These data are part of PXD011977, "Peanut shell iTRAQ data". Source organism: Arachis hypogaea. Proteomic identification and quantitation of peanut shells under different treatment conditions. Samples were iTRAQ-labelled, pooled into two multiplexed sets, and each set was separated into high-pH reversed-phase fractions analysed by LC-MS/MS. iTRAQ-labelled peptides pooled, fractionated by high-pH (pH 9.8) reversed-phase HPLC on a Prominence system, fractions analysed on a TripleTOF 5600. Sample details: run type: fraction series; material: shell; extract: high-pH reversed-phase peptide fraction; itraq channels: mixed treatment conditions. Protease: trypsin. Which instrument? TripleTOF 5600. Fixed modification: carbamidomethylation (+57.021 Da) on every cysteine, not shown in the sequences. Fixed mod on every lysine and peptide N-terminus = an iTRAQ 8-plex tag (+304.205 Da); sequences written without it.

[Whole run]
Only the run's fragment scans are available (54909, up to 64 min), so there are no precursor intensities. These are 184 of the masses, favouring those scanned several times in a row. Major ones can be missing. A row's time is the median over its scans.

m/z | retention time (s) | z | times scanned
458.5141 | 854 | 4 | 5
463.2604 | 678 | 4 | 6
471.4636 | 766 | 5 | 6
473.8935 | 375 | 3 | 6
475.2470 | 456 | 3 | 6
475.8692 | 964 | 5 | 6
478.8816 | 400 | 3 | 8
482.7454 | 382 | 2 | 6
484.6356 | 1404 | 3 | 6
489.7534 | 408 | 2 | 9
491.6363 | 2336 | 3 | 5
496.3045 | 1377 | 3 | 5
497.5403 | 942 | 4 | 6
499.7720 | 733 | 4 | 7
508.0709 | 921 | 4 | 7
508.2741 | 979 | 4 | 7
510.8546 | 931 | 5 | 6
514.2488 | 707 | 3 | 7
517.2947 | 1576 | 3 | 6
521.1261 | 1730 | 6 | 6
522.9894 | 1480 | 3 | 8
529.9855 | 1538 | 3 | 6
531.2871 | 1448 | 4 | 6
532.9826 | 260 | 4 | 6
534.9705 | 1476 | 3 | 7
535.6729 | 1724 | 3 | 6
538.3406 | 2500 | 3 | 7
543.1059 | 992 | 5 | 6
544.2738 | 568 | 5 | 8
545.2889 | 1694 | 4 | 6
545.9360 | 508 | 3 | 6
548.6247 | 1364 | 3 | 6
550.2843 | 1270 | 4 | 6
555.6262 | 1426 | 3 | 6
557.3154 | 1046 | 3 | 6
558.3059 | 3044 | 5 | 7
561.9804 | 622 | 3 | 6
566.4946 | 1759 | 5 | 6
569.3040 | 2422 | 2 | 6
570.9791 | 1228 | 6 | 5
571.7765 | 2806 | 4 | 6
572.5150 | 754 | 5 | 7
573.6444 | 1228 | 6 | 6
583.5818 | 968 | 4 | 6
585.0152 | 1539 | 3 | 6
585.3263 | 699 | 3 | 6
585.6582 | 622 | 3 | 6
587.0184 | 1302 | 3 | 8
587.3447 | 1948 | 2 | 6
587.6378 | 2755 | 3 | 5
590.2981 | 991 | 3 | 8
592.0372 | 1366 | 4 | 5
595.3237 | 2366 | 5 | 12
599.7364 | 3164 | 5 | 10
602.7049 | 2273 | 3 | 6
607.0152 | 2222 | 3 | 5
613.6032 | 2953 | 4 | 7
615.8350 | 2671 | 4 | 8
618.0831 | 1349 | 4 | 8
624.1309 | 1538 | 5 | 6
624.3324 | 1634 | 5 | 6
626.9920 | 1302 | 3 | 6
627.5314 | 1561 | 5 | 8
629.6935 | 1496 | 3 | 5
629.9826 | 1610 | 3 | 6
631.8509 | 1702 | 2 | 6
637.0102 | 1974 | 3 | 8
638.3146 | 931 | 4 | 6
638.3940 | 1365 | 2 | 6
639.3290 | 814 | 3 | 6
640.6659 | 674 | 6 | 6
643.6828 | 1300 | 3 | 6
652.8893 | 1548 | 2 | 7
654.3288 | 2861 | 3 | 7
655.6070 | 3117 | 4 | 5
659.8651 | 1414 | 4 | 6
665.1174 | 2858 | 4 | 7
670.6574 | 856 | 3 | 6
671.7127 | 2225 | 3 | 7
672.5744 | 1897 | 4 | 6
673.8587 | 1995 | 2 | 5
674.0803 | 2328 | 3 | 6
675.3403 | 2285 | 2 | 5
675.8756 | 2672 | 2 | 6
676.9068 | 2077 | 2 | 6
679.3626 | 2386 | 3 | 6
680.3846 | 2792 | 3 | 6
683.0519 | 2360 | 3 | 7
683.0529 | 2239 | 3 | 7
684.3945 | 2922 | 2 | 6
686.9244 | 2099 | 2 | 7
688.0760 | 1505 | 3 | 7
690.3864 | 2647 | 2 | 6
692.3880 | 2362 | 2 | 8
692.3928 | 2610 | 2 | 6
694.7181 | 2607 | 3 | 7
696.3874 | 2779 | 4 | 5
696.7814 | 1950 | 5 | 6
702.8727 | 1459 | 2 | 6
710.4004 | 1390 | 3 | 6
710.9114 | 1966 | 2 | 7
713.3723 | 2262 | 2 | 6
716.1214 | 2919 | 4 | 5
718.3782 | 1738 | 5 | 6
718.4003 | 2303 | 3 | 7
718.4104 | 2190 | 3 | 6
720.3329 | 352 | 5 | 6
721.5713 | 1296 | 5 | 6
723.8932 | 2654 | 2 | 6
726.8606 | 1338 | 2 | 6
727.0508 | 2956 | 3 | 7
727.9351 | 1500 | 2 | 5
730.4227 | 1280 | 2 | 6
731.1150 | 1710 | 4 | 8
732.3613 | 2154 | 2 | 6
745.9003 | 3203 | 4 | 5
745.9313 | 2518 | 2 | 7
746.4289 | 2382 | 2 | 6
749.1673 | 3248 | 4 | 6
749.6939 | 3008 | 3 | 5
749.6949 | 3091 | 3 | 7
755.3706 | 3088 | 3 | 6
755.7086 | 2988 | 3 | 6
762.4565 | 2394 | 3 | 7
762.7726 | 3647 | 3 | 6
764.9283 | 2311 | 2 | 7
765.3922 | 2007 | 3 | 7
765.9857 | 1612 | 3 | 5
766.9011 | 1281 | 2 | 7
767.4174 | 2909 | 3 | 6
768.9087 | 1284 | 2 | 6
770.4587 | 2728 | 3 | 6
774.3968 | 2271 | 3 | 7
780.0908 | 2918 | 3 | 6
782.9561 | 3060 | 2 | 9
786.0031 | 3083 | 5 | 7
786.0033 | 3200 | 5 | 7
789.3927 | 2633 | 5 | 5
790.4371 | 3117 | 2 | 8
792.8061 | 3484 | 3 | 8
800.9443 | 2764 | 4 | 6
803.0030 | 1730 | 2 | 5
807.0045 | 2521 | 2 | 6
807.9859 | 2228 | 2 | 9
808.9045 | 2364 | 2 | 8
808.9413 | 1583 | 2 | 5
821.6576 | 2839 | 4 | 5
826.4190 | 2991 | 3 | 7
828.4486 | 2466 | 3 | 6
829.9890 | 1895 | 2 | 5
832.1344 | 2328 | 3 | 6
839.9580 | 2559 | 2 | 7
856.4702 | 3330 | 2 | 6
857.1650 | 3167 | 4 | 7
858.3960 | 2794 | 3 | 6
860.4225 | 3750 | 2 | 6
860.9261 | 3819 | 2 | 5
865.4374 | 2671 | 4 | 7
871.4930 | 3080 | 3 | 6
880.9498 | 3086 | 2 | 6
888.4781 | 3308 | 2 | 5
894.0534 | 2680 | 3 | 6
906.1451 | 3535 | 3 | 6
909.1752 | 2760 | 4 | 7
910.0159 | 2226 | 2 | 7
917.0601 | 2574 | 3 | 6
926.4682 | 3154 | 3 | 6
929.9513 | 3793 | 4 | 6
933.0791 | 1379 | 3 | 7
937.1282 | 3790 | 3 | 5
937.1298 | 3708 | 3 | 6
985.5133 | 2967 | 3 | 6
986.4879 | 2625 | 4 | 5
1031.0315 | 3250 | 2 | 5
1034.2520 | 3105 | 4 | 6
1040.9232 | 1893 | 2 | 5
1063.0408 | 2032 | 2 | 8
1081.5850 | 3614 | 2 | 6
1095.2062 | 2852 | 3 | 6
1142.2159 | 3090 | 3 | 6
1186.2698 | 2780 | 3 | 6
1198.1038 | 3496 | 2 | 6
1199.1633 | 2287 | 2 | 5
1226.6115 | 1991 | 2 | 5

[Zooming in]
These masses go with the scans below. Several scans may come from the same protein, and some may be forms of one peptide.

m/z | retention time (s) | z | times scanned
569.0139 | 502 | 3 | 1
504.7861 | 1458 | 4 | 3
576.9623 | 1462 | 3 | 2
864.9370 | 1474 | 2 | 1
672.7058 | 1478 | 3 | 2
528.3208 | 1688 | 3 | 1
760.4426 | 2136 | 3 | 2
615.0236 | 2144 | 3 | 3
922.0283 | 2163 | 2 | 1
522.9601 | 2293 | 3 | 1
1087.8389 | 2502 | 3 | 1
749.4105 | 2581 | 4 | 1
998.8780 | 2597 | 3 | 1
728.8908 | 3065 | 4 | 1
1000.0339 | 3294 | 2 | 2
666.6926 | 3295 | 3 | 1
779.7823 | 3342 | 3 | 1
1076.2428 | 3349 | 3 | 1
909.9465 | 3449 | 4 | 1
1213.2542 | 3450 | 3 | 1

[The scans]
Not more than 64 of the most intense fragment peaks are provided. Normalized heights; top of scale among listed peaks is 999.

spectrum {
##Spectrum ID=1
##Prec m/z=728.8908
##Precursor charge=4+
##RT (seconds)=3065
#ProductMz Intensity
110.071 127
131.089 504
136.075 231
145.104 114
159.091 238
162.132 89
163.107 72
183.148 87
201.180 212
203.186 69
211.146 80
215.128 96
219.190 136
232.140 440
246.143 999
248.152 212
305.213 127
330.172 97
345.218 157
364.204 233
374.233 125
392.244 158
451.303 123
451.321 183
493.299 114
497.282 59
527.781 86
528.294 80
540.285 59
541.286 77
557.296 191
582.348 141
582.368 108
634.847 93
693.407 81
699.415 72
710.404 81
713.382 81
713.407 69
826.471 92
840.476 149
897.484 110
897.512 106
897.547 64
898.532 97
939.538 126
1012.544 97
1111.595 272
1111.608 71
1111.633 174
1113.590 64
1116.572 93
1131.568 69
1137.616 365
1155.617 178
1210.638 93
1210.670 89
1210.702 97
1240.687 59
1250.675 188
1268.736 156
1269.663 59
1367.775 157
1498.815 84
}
First choice: STPHLVDTLVMANLGYWQMK, 99%
Fragment annotation: 451.32 [y1], 582.37 [y2], 710.40 [y3], 1116.57 [y6], 1210.64 [y18++], 392.24 [b1], 493.30 [b2], 364.20 [b4++], 840.48 [b5], 939.54 [b6], 1155.62 [b8], 1268.74 [b9], 1367.78 [b10], 1498.82 [b11], 1137.62 [b8-H2O], 110.07 [immonium H], 136.08 [immonium Y], 159.09 [immonium W], 305.21 [tag ion]

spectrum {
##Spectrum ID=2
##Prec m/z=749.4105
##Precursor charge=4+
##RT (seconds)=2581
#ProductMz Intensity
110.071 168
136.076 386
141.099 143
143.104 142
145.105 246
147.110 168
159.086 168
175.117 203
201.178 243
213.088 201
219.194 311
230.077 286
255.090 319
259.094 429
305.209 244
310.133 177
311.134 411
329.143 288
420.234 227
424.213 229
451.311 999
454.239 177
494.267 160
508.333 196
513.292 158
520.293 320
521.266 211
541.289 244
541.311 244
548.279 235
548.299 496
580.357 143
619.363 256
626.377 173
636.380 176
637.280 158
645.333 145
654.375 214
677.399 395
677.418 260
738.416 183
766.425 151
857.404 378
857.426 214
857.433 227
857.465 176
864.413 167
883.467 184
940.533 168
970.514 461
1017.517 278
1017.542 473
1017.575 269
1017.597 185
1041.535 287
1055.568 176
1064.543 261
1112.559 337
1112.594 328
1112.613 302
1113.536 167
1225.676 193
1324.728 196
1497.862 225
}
First choice: DQPPDLAALVPSGSIVLPDQPEK, 99%
Fragment annotation: 451.31 [y1], 580.36 [y2], 677.42 [y3], 1017.54 [y6], 420.23 [b1], 548.30 [b2], 857.43 [b5], 970.51 [b6], 1041.54 [b7], 1112.59 [b8], 1225.68 [b9], 1324.73 [b10], 1112.61 [y7-H2O], 520.29 [a2], 329.14 [PSGS internal], 305.21 [tag ion]

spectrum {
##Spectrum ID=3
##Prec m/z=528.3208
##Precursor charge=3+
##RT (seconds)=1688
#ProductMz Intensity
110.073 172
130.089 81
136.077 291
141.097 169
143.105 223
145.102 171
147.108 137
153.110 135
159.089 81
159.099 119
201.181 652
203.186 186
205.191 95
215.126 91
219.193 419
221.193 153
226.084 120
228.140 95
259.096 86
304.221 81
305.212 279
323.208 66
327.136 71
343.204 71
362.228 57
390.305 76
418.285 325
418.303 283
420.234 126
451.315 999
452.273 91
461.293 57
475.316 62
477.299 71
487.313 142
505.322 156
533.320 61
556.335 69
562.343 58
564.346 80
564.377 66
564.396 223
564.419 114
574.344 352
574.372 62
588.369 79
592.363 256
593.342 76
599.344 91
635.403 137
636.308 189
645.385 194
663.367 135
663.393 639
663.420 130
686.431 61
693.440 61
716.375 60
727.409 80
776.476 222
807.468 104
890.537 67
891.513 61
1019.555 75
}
First choice: LSSALNELK, 99%
Fragment annotation: 451.32 [y1], 564.40 [y2], 693.44 [y3], 807.47 [y4], 418.30 [b1], 505.32 [b2], 592.36 [b3], 663.39 [b4], 776.48 [b5], 890.54 [b6], 1019.56 [b7], 452.27 [y5-NH3++], 487.31 [b2-H2O], 574.34 [b3-H2O], 645.39 [b4-H2O], 390.31 [a1], 564.38 [a3], 305.21 [tag ion]

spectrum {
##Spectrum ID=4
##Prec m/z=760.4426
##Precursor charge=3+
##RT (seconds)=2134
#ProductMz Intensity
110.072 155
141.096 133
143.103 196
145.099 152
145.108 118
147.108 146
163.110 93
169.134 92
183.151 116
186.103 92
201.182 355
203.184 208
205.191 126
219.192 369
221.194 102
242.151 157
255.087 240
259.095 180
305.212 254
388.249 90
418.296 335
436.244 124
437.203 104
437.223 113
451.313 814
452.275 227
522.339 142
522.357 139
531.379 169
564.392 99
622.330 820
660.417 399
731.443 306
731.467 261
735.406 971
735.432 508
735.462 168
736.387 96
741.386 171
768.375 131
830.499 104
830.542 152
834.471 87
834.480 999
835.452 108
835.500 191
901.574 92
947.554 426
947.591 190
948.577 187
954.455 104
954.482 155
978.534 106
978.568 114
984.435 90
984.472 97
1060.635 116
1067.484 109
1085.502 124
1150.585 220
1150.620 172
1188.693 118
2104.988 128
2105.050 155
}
First choice: TSELVLLQINEGNIK, 99%
Fragment annotation: 451.31 [y1], 564.39 [y2], 735.46 [y4], 978.57 [y6], 622.33 [b3], 735.41 [b4], 834.48 [b5], 947.55 [b6], 1060.64 [b7], 1188.69 [b8]

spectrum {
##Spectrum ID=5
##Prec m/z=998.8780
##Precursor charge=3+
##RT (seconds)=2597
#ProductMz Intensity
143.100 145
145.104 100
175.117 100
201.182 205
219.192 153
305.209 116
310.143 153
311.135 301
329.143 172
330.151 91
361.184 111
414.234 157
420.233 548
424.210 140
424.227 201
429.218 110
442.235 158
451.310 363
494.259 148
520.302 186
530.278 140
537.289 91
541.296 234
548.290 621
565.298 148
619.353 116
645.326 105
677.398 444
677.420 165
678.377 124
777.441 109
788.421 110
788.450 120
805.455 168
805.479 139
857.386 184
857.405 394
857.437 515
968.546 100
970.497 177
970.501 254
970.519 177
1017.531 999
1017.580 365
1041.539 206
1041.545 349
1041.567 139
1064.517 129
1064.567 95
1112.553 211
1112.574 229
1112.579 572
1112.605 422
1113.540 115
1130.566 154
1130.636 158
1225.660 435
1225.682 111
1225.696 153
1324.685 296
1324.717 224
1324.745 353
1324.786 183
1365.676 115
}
Same neutral mass as scan 2, at another charge and at about the same time. Shared peaks include scan 2's b5, b6, b7, b8, b9, b10, y1 and y3.
First choice: DQPPDLAALVPSGSIVLPDQPEK, 99%
Fragment annotation: 451.31 [y1], 677.42 [y3], 805.48 [y4], 1130.64 [y7], 420.23 [b1], 548.29 [b2], 857.44 [b5], 970.52 [b6], 1041.55 [b7], 1112.58 [b8], 1225.68 [b9], 1324.75 [b10], 788.45 [y4-NH3], 1112.61 [y7-H2O], 1324.79 [y9-H2O], 968.55 [y16-H2O++], 530.28 [b2-H2O], 520.30 [a2], 310.14 [PPD internal], 329.14 [PSGS internal], 494.26 [PPDLA internal], 541.30 [PSGSIV internal], 565.30 [PPDLAA internal]

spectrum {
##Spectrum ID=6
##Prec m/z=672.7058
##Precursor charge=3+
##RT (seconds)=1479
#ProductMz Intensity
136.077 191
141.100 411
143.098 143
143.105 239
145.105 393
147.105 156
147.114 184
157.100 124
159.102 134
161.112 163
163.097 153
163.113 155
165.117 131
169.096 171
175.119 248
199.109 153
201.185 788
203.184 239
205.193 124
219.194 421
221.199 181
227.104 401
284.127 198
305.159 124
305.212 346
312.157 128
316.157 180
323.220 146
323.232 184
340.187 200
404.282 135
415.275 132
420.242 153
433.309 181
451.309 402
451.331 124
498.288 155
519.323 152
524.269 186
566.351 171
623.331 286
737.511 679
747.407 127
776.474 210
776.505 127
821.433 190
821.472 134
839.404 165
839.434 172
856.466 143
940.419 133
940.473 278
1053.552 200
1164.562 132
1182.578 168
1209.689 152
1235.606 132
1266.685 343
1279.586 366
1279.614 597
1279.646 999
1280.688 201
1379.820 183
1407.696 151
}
First choice: KPELTSEVMAFR, 99%
Fragment annotation: 175.12 [y1], 524.27 [y4], 623.33 [y5], 839.40 [y7], 940.47 [y8], 1053.55 [y9], 1182.58 [y10], 1279.65 [y11], 737.51 [b1], 305.16 [y2-NH3], 1164.56 [y10-H2O], 340.19 [PEL internal], 305.21 [tag ion]

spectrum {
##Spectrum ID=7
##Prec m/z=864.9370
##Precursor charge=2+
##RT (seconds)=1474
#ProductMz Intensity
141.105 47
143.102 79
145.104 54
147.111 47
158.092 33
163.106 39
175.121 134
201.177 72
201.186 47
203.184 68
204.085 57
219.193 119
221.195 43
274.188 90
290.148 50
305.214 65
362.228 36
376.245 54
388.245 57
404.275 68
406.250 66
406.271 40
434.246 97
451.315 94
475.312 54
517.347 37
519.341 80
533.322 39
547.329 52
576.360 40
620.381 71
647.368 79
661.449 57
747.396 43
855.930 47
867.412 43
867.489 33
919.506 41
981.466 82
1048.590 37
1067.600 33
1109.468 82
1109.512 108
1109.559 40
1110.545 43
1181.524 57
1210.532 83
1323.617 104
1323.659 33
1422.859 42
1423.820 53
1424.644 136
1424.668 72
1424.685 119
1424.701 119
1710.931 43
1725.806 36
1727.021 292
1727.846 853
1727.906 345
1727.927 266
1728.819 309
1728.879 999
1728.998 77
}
First choice: TLTPFGFQNEDR, 90%
Fragment annotation: 175.12 [y1], 290.15 [y2], 1109.51 [y9], 1210.53 [y10], 1323.62 [y11], 406.25 [b1], 519.34 [b2], 620.38 [b3], 158.09 [y1-NH3], 855.93 [p-H2O++], 1728.88 [p]

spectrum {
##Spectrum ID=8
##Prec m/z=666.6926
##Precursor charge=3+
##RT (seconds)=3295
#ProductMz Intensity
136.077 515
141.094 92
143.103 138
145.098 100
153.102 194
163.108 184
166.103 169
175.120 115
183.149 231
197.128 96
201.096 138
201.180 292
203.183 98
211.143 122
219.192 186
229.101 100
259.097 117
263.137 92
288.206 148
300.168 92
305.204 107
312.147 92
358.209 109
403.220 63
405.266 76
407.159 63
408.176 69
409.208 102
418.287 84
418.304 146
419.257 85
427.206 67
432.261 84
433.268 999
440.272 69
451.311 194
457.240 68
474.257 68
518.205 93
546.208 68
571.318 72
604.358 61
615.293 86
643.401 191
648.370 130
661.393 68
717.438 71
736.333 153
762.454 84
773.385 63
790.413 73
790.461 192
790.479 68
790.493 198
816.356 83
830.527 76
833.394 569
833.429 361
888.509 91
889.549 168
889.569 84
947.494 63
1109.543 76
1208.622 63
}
First choice: QPIFVYIPMMGELR, 99%
Fragment annotation: 175.12 [y1], 288.21 [y2], 736.33 [y6], 833.39 [y7], 1109.54 [y9], 1208.62 [y10], 433.27 [b1], 643.40 [b3], 790.48 [b4], 889.55 [b5], 457.24 [y4-NH3], 358.21 [PIF internal], 546.21 [PMMGE internal], 136.08 [immonium Y]

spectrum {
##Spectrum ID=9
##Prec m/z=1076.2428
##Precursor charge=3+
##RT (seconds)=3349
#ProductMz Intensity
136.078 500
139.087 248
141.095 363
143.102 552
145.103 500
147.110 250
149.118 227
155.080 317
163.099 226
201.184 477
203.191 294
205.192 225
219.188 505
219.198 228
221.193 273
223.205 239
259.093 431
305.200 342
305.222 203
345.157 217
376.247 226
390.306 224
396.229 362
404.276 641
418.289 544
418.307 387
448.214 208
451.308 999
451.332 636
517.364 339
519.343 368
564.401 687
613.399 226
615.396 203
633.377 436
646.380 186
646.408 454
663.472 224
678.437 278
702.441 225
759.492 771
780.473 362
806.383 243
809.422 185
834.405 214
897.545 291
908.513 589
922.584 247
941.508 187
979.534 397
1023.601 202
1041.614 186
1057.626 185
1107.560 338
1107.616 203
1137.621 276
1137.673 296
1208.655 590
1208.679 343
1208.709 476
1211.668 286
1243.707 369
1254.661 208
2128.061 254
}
First choice: VLELYTNAPGLQFYTGNYLSNLK, 90%
Fragment annotation: 564.40 [y2], 678.44 [y3], 1041.61 [y6], 404.28 [b1], 517.36 [b2], 646.41 [b3], 759.49 [b4], 1023.60 [b6], 1208.68 [b8], 1137.67 [y7-H2O], 448.21 [GNYL internal], 136.08 [immonium Y]

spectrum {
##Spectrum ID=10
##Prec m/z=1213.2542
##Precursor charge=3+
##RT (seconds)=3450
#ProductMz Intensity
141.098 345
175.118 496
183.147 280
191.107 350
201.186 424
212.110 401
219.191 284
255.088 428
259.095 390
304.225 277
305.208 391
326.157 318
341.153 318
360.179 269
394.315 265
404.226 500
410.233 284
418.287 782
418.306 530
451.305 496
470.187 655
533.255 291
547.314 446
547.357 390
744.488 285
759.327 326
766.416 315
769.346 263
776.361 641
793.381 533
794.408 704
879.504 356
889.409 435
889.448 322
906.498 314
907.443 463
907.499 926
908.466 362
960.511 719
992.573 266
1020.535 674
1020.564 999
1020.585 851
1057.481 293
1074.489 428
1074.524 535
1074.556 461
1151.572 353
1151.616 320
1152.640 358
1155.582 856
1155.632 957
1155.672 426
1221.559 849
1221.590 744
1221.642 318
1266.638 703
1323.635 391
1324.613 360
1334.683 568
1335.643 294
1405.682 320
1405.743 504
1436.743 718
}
First choice: LECSLLMN(+0.98)GLVIDPNEEALFNALNEETQR, 99%
Fragment annotation: 175.12 [y1], 404.23 [y3], 776.36 [y6], 889.45 [y7], 1074.52 [y9], 1221.59 [y10], 1334.68 [y11], 1405.68 [y12], 889.41 [y15++], 794.41 [b4], 907.50 [b5], 1020.56 [b6], 1151.62 [b7], 1266.64 [b8], 1323.64 [b9], 1436.74 [b10], 759.33 [y6-NH3], 1057.48 [y9-NH3], 992.57 [a6], 470.19 [PNEE internal]

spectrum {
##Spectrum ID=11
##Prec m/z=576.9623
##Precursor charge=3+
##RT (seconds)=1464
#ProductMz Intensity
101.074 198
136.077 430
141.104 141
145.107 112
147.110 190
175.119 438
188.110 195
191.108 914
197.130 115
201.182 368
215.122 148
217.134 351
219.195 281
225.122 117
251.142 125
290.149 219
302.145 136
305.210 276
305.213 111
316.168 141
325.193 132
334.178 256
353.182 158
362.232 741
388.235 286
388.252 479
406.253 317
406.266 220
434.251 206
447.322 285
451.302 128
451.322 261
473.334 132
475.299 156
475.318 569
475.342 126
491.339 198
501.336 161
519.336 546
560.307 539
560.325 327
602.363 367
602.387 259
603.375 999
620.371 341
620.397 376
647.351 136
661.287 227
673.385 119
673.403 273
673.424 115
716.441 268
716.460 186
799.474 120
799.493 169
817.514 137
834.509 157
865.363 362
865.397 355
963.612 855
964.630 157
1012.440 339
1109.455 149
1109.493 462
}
The same neutral mass as scan 7, in a different charge state and at about the same time. Recurring here: scan 7's b2, y1, y2 and y9.
First choice: TLTPFGFQNEDR, 99%
Fragment annotation: 175.12 [y1], 290.15 [y2], 661.29 [y5], 865.40 [y7], 1012.44 [y8], 1109.49 [y9], 406.27 [b1], 519.34 [b2], 620.40 [b3], 501.34 [b2-H2O], 602.39 [b3-H2O], 305.21 [tag ion]

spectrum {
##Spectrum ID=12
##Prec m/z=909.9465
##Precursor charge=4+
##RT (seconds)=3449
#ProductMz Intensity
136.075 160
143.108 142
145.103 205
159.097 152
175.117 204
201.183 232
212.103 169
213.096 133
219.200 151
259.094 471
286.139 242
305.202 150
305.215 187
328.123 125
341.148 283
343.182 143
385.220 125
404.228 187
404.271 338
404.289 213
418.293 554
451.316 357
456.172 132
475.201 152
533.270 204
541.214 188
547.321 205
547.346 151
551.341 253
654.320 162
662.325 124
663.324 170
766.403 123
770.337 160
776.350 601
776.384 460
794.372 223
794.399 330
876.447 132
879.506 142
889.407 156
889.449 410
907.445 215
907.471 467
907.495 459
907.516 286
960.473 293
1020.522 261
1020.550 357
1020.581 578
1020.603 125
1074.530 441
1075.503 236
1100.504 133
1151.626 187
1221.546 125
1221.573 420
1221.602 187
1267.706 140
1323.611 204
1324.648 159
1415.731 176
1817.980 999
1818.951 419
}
Relative to scan 10, this peptide measures about 0.98 Da lighter. Recurring here: scan 10's b7, y1, y3, y6, y7, y9, y10 and y15++.
First choice: LECSLLMNGLVIDPNEEALFNALNEETQR, 99%
Fragment annotation: 175.12 [y1], 404.23 [y3], 533.27 [y4], 776.35 [y6], 889.45 [y7], 960.47 [y8], 1074.53 [y9], 1221.57 [y10], 889.41 [y15++], 418.29 [b1], 547.35 [b2], 794.40 [b4], 907.50 [b5], 1020.58 [b6], 1151.63 [b7], 776.38 [b4-H2O], 341.15 [PNE internal], 456.17 [DPNE internal], 305.22 [tag ion]

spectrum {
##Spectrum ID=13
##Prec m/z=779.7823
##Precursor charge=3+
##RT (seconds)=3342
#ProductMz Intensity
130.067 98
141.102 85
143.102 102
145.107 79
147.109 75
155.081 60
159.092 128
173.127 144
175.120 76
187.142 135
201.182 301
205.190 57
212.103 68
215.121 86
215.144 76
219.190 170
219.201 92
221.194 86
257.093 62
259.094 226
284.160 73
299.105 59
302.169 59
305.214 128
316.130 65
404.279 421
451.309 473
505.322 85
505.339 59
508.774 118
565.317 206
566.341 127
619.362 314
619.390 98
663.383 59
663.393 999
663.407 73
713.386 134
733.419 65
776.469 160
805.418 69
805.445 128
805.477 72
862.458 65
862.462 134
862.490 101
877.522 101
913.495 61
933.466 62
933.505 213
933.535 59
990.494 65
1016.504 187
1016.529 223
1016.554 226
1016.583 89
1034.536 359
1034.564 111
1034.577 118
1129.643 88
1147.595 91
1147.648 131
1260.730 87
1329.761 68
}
First choice: VTNWGATILSLTLPDK, 99%
Fragment annotation: 451.31 [y1], 566.34 [y2], 663.39 [y3], 776.47 [y4], 877.52 [y5], 404.28 [b1], 505.32 [b2], 619.36 [b3], 805.45 [b4], 862.46 [b5], 933.51 [b6], 1034.56 [b7], 1147.65 [b8], 1260.73 [b9], 1016.55 [b7-H2O], 1129.64 [b8-H2O], 1329.76 [b10-H2O], 284.16 [SLT-H2O internal], 302.17 [SLT internal], 159.09 [immonium W]

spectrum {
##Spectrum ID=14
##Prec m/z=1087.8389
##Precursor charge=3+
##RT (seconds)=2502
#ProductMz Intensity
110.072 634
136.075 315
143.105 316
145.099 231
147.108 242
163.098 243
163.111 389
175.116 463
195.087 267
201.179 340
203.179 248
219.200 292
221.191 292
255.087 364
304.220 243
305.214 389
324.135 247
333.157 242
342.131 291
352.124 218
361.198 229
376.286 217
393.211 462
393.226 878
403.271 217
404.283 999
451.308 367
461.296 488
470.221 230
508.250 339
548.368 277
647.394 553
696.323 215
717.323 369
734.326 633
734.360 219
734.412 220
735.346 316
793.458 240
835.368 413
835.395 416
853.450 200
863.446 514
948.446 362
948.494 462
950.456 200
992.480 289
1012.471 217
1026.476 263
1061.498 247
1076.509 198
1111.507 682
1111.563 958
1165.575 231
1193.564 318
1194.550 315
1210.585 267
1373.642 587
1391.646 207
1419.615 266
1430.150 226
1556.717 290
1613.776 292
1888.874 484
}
First choice: VGWSEESNPEHGFQYVYLTPEDFAR, 99%
Fragment annotation: 175.12 [y1], 393.23 [y3], 508.25 [y4], 734.36 [y6], 835.40 [y7], 948.49 [y8], 1111.56 [y9], 404.28 [b1], 461.30 [b2], 647.39 [b3], 734.41 [b4], 863.45 [b5], 992.48 [b6], 1193.56 [b8], 1556.72 [b11], 1613.78 [b12], 1888.87 [b14], 1026.48 [b15++], 717.32 [y6-NH3], 376.29 [a1], 1165.58 [a8], 195.09 [HG internal], 333.16 [GFQ internal], 342.13 [PED internal], 110.07 [immonium H], 136.08 [immonium Y], 305.21 [tag ion]

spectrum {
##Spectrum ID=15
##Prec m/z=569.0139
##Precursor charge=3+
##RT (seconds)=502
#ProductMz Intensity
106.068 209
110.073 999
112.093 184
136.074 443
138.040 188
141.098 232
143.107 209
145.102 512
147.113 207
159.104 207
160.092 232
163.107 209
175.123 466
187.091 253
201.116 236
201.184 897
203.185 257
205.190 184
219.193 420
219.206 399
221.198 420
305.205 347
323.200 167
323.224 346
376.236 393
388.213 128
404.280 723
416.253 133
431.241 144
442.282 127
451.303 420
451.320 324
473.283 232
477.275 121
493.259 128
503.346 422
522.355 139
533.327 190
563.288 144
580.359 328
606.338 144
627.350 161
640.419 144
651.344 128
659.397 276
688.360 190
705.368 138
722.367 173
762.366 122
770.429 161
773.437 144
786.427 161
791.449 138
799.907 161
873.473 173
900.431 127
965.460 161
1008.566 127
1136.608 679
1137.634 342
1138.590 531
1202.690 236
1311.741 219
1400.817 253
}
First choice: VVHMEVVKR, 90%
Fragment annotation: 533.33 [y6++], 1202.69 [y7], 404.28 [b1], 503.35 [b2], 640.42 [b3], 110.07 [immonium H]

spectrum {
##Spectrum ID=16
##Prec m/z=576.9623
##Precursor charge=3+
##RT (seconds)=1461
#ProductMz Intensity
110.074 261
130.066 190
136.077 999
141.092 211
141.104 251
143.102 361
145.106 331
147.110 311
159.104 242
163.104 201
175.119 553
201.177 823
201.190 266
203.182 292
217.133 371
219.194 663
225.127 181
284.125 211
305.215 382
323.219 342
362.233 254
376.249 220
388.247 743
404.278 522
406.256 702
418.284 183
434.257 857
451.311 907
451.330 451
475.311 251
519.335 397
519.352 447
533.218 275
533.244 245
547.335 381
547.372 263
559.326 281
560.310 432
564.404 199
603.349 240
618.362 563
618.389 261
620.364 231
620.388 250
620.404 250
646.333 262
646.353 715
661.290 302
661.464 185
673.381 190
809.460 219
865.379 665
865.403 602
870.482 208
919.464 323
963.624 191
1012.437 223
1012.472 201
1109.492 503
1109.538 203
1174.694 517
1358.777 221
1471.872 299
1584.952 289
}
The same precursor as scan 11 and at about the same time. Shared peaks include scan 11's b1, b3, y1, y5, y7, y8 and y9.
First choice: TLTPFGFQNEDR, 99%
Fragment annotation: 175.12 [y1], 661.29 [y5], 865.38 [y7], 1012.44 [y8], 1109.49 [y9], 406.26 [b1], 519.35 [b2], 620.39 [b3]

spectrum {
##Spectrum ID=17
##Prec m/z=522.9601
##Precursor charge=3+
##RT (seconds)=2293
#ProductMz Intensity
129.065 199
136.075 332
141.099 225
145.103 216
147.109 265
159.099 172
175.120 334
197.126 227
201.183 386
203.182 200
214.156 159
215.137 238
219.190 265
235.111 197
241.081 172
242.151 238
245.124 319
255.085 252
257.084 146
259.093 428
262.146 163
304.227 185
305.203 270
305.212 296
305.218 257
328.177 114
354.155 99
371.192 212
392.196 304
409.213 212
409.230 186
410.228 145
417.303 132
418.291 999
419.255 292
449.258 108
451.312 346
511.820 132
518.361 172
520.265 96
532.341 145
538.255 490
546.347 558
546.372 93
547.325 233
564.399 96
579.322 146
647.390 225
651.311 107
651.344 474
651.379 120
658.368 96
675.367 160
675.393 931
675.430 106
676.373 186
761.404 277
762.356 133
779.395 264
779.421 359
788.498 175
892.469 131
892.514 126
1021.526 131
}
First choice: LQELQIEFSR, 99%
Fragment annotation: 175.12 [y1], 262.15 [y2], 409.21 [y3], 538.26 [y4], 651.34 [y5], 779.40 [y6], 892.47 [y7], 1021.53 [y8], 418.29 [b1], 546.35 [b2], 675.39 [b3], 245.12 [y2-NH3], 392.20 [y3-NH3], 762.36 [y6-NH3], 658.37 [b3-NH3], 518.36 [a2], 647.39 [a3]

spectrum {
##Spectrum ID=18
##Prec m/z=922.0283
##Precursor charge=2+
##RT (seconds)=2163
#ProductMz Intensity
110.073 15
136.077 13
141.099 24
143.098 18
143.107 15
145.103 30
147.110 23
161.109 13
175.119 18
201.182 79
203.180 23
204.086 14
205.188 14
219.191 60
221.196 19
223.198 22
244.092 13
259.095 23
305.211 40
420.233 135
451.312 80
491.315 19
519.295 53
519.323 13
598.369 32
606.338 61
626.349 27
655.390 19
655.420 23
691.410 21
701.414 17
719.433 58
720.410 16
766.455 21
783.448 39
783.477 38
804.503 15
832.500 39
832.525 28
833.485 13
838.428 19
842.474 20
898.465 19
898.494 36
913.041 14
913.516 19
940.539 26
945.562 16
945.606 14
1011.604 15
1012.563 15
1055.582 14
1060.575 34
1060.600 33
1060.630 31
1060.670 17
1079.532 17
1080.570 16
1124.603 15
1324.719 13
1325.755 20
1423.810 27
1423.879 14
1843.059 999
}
First choice: DVSLLLDQGFK, 99%
Fragment annotation: 451.31 [y1], 655.42 [y3], 783.48 [y4], 898.49 [y5], 1423.88 [y10], 420.23 [b1], 606.34 [b3], 719.43 [b4], 832.50 [b5], 945.61 [b6], 1060.63 [b7], 766.46 [y4-NH3], 701.41 [b4-H2O], 491.32 [a2], 913.04 [p-H2O++], 913.52 [p-NH3++]

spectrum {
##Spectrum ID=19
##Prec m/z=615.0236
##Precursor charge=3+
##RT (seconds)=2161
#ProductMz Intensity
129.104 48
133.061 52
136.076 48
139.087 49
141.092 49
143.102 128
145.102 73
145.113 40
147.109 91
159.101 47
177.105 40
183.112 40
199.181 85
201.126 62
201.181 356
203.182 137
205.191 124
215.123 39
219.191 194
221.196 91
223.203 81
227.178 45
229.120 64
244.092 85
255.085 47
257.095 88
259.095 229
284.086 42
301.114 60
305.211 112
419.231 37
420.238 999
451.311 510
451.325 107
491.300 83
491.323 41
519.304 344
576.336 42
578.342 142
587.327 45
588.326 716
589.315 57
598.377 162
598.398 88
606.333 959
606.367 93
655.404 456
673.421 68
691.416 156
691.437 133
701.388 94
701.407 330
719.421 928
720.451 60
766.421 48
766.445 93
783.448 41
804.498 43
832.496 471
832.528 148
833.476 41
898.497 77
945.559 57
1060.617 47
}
Same neutral mass as scan 18, at another charge and at about the same time. The peaks in common include that scan's b1, b3, b4, b5, b7 and y5.
First choice: DVSLLLDQGFK, 99%
Fragment annotation: 451.33 [y1], 598.38 [y2], 655.40 [y3], 783.45 [y4], 898.50 [y5], 420.24 [b1], 519.30 [b2], 606.33 [b3], 719.42 [b4], 832.50 [b5], 1060.62 [b7], 766.45 [y4-NH3], 588.33 [b3-H2O], 701.41 [b4-H2O], 578.34 [a3], 244.09 [DQ internal], 301.11 [DQG internal], 305.21 [tag ion]

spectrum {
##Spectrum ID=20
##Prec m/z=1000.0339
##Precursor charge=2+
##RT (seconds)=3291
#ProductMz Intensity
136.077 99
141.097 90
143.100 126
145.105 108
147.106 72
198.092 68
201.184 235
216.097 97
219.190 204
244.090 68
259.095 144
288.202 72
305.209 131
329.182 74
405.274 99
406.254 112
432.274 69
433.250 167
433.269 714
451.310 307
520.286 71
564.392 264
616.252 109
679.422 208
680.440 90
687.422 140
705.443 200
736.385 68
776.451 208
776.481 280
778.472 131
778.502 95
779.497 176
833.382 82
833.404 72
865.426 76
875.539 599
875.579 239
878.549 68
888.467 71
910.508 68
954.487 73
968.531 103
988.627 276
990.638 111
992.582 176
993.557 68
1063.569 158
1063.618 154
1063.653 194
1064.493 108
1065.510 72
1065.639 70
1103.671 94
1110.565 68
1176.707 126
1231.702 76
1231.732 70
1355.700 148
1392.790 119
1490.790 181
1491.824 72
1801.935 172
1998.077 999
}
First choice: QPIFVYIPMMGELR isolated at M+1, 45%
Fragment annotation: 288.20 [y2], 833.40 [y7], 1355.70 [y11], 433.27 [b1], 405.27 [a1], 1998.08 [p], 136.08 [immonium Y]

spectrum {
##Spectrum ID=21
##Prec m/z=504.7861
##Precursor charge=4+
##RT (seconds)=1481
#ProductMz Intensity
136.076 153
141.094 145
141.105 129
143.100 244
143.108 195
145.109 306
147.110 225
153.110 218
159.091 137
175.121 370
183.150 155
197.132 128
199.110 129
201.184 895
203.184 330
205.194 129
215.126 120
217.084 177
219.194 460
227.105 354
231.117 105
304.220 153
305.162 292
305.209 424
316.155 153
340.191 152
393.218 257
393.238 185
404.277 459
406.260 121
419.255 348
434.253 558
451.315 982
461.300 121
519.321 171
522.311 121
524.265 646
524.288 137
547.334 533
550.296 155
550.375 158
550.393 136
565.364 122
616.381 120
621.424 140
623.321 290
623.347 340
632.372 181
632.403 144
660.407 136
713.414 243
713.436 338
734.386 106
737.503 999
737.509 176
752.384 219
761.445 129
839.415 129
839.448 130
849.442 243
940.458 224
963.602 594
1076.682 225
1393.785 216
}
The same neutral mass as scan 6, in a different charge state and at about the same time. The peaks in common include scan 6's b1, y1, y4, y7 and y8.
First choice: KPELTSEVMAFR, 99%
Fragment annotation: 175.12 [y1], 393.22 [y3], 524.27 [y4], 752.38 [y6], 839.42 [y7], 940.46 [y8], 737.51 [b1], 963.60 [b3], 1076.68 [b4], 305.16 [y2-NH3]

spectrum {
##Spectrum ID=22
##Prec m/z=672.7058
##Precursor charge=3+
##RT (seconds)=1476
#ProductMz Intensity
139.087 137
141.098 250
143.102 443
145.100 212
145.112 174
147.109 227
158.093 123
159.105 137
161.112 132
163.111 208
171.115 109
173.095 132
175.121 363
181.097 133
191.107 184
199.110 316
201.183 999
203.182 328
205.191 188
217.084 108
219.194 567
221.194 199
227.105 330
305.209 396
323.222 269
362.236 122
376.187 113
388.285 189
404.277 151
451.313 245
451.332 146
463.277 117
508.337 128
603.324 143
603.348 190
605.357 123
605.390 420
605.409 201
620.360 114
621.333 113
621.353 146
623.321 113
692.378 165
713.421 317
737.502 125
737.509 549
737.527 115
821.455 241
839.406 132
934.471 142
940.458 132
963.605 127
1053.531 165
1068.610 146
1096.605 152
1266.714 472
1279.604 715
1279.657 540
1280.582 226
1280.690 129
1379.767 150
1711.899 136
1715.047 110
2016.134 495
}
The same precursor as scan 6 and at about the same time. Recurring here: that scan's b1, y1, y5, y7, y8, y9 and y11.
First choice: KPELTSEVMAFR, 99%
Fragment annotation: 175.12 [y1], 623.32 [y5], 839.41 [y7], 940.46 [y8], 1053.53 [y9], 1279.66 [y11], 737.51 [b1], 963.61 [b3], 158.09 [y1-NH3], 2016.13 [p]

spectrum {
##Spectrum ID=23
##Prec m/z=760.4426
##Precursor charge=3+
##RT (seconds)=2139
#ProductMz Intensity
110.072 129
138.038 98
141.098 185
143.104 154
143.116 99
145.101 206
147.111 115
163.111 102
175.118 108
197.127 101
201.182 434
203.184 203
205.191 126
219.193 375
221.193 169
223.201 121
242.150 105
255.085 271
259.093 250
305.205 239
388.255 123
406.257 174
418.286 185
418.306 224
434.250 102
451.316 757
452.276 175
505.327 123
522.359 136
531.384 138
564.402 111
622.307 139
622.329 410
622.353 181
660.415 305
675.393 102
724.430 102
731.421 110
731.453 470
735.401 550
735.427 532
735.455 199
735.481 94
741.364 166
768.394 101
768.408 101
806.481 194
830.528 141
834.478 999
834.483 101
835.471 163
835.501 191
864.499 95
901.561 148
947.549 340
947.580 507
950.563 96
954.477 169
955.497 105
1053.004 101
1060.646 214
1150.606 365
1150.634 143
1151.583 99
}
The same precursor as scan 4 and at about the same time. The peaks in common include that scan's b3, b5, b7, y1, y2 and y4.
First choice: TSELVLLQINEGNIK, 99%
Fragment annotation: 451.32 [y1], 564.40 [y2], 735.46 [y4], 864.50 [y5], 406.26 [b1], 622.33 [b3], 735.43 [b4], 834.48 [b5], 947.58 [b6], 1060.65 [b7]

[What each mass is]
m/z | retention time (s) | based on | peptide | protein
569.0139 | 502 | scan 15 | VVHMEVVKR | UDP-glucose:glycoprotein glucosyltransferase (A0A445BA60)
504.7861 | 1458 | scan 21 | KPELTSEVMAFR | UDP-glucose:glycoprotein glucosyltransferase (A0A445BA60)
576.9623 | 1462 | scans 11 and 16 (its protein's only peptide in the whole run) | TLTPFGFQNEDR | Probable glutamyl endopeptidase, chloroplastic (A0A445CMP0) (rests on one peptide)
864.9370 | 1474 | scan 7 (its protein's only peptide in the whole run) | TLTPFGFQNEDR | Probable glutamyl endopeptidase, chloroplastic (A0A445CMP0) (rests on one peptide)
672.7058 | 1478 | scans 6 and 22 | KPELTSEVMAFR | UDP-glucose:glycoprotein glucosyltransferase (A0A445BA60)
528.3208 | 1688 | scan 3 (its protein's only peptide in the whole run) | LSSALNELK | RCC1-like domain-containing protein (A0A444X6I7) (rests on one peptide)
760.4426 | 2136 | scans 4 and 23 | TSELVLLQINEGNIK | YbaK/aminoacyl-tRNA synthetase-associated domain-containing protein (A0A445C9R6)
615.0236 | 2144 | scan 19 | DVSLLLDQGFK | YbaK/aminoacyl-tRNA synthetase-associated domain-containing protein (A0A445C9R6)
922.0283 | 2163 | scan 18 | DVSLLLDQGFK | YbaK/aminoacyl-tRNA synthetase-associated domain-containing protein (A0A445C9R6)
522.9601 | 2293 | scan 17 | LQELQIEFSR | YbaK/aminoacyl-tRNA synthetase-associated domain-containing protein (A0A445C9R6)
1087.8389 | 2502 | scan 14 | VGWSEESNPEHGFQYVYLTPEDFAR | Uncharacterized protein (A0A445C9V3)
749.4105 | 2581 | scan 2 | DQPPDLAALVPSGSIVLPDQPEK | a variant or close relative of YbaK/aminoacyl-tRNA synthetase-associated domain-containing protein (A0A445C9R6)
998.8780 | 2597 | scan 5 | DQPPDLAALVPSGSIVLPDQPEK | a variant or close relative of YbaK/aminoacyl-tRNA synthetase-associated domain-containing protein (A0A445C9R6)
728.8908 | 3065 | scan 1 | STPHLVDTLVMANLGYWQMK | UDP-glucose:glycoprotein glucosyltransferase (A0A445BA60)
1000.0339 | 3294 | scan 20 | QPIFVYIPMMGELR isolated at M+1 (only a guess) | Uncharacterized protein (A0A445C9V3), if the peptide is right
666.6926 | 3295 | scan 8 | QPIFVYIPMMGELR | Uncharacterized protein (A0A445C9V3)
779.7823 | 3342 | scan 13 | VTNWGATILSLTLPDK | Aldose 1-epimerase (A0A445DBR1)
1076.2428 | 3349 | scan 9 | VLELYTNAPGLQFYTGNYLSNLK | Aldose 1-epimerase (A0A445DBR1)
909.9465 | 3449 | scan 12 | LECSLLMNGLVIDPNEEALFNALNEETQR | UDP-glucose:glycoprotein glucosyltransferase (A0A445BA60)
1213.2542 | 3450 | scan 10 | LECSLLMN(+0.98)GLVIDPNEEALFNALNEETQR | UDP-glucose:glycoprotein glucosyltransferase (A0A445BA60)

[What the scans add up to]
- Scans 1, 6, 10, 12, 15, 21 and 22: 4 peptides of UDP-glucose:glycoprotein glucosyltransferase (Ahy_A10g050686, A0A445BA60). These scans cover residues 333-344, 697-725, 1199-1218 and 1264-1272 of its 1638 residues.
- Scans 2, 4, 5, 17, 18, 19 and 23: 4 peptides of YbaK/aminoacyl-tRNA synthetase-associated domain-containing protein (Ahy_A07g033654, A0A445C9R6) or of its close relatives.
- Scans 8 and 14: 2 peptides of Uncharacterized protein (Ahy_A07g033568, A0A445C9V3). These scans cover residues 1662-1686 and 1998-2011 of its 2263 residues. Scan 20 may belong here too.
- Scans 9 and 13: 2 peptides of Aldose 1-epimerase (Ahy_A04g017680, A0A445DBR1). These scans cover residues 43-58 and 286-308 of its 359 residues.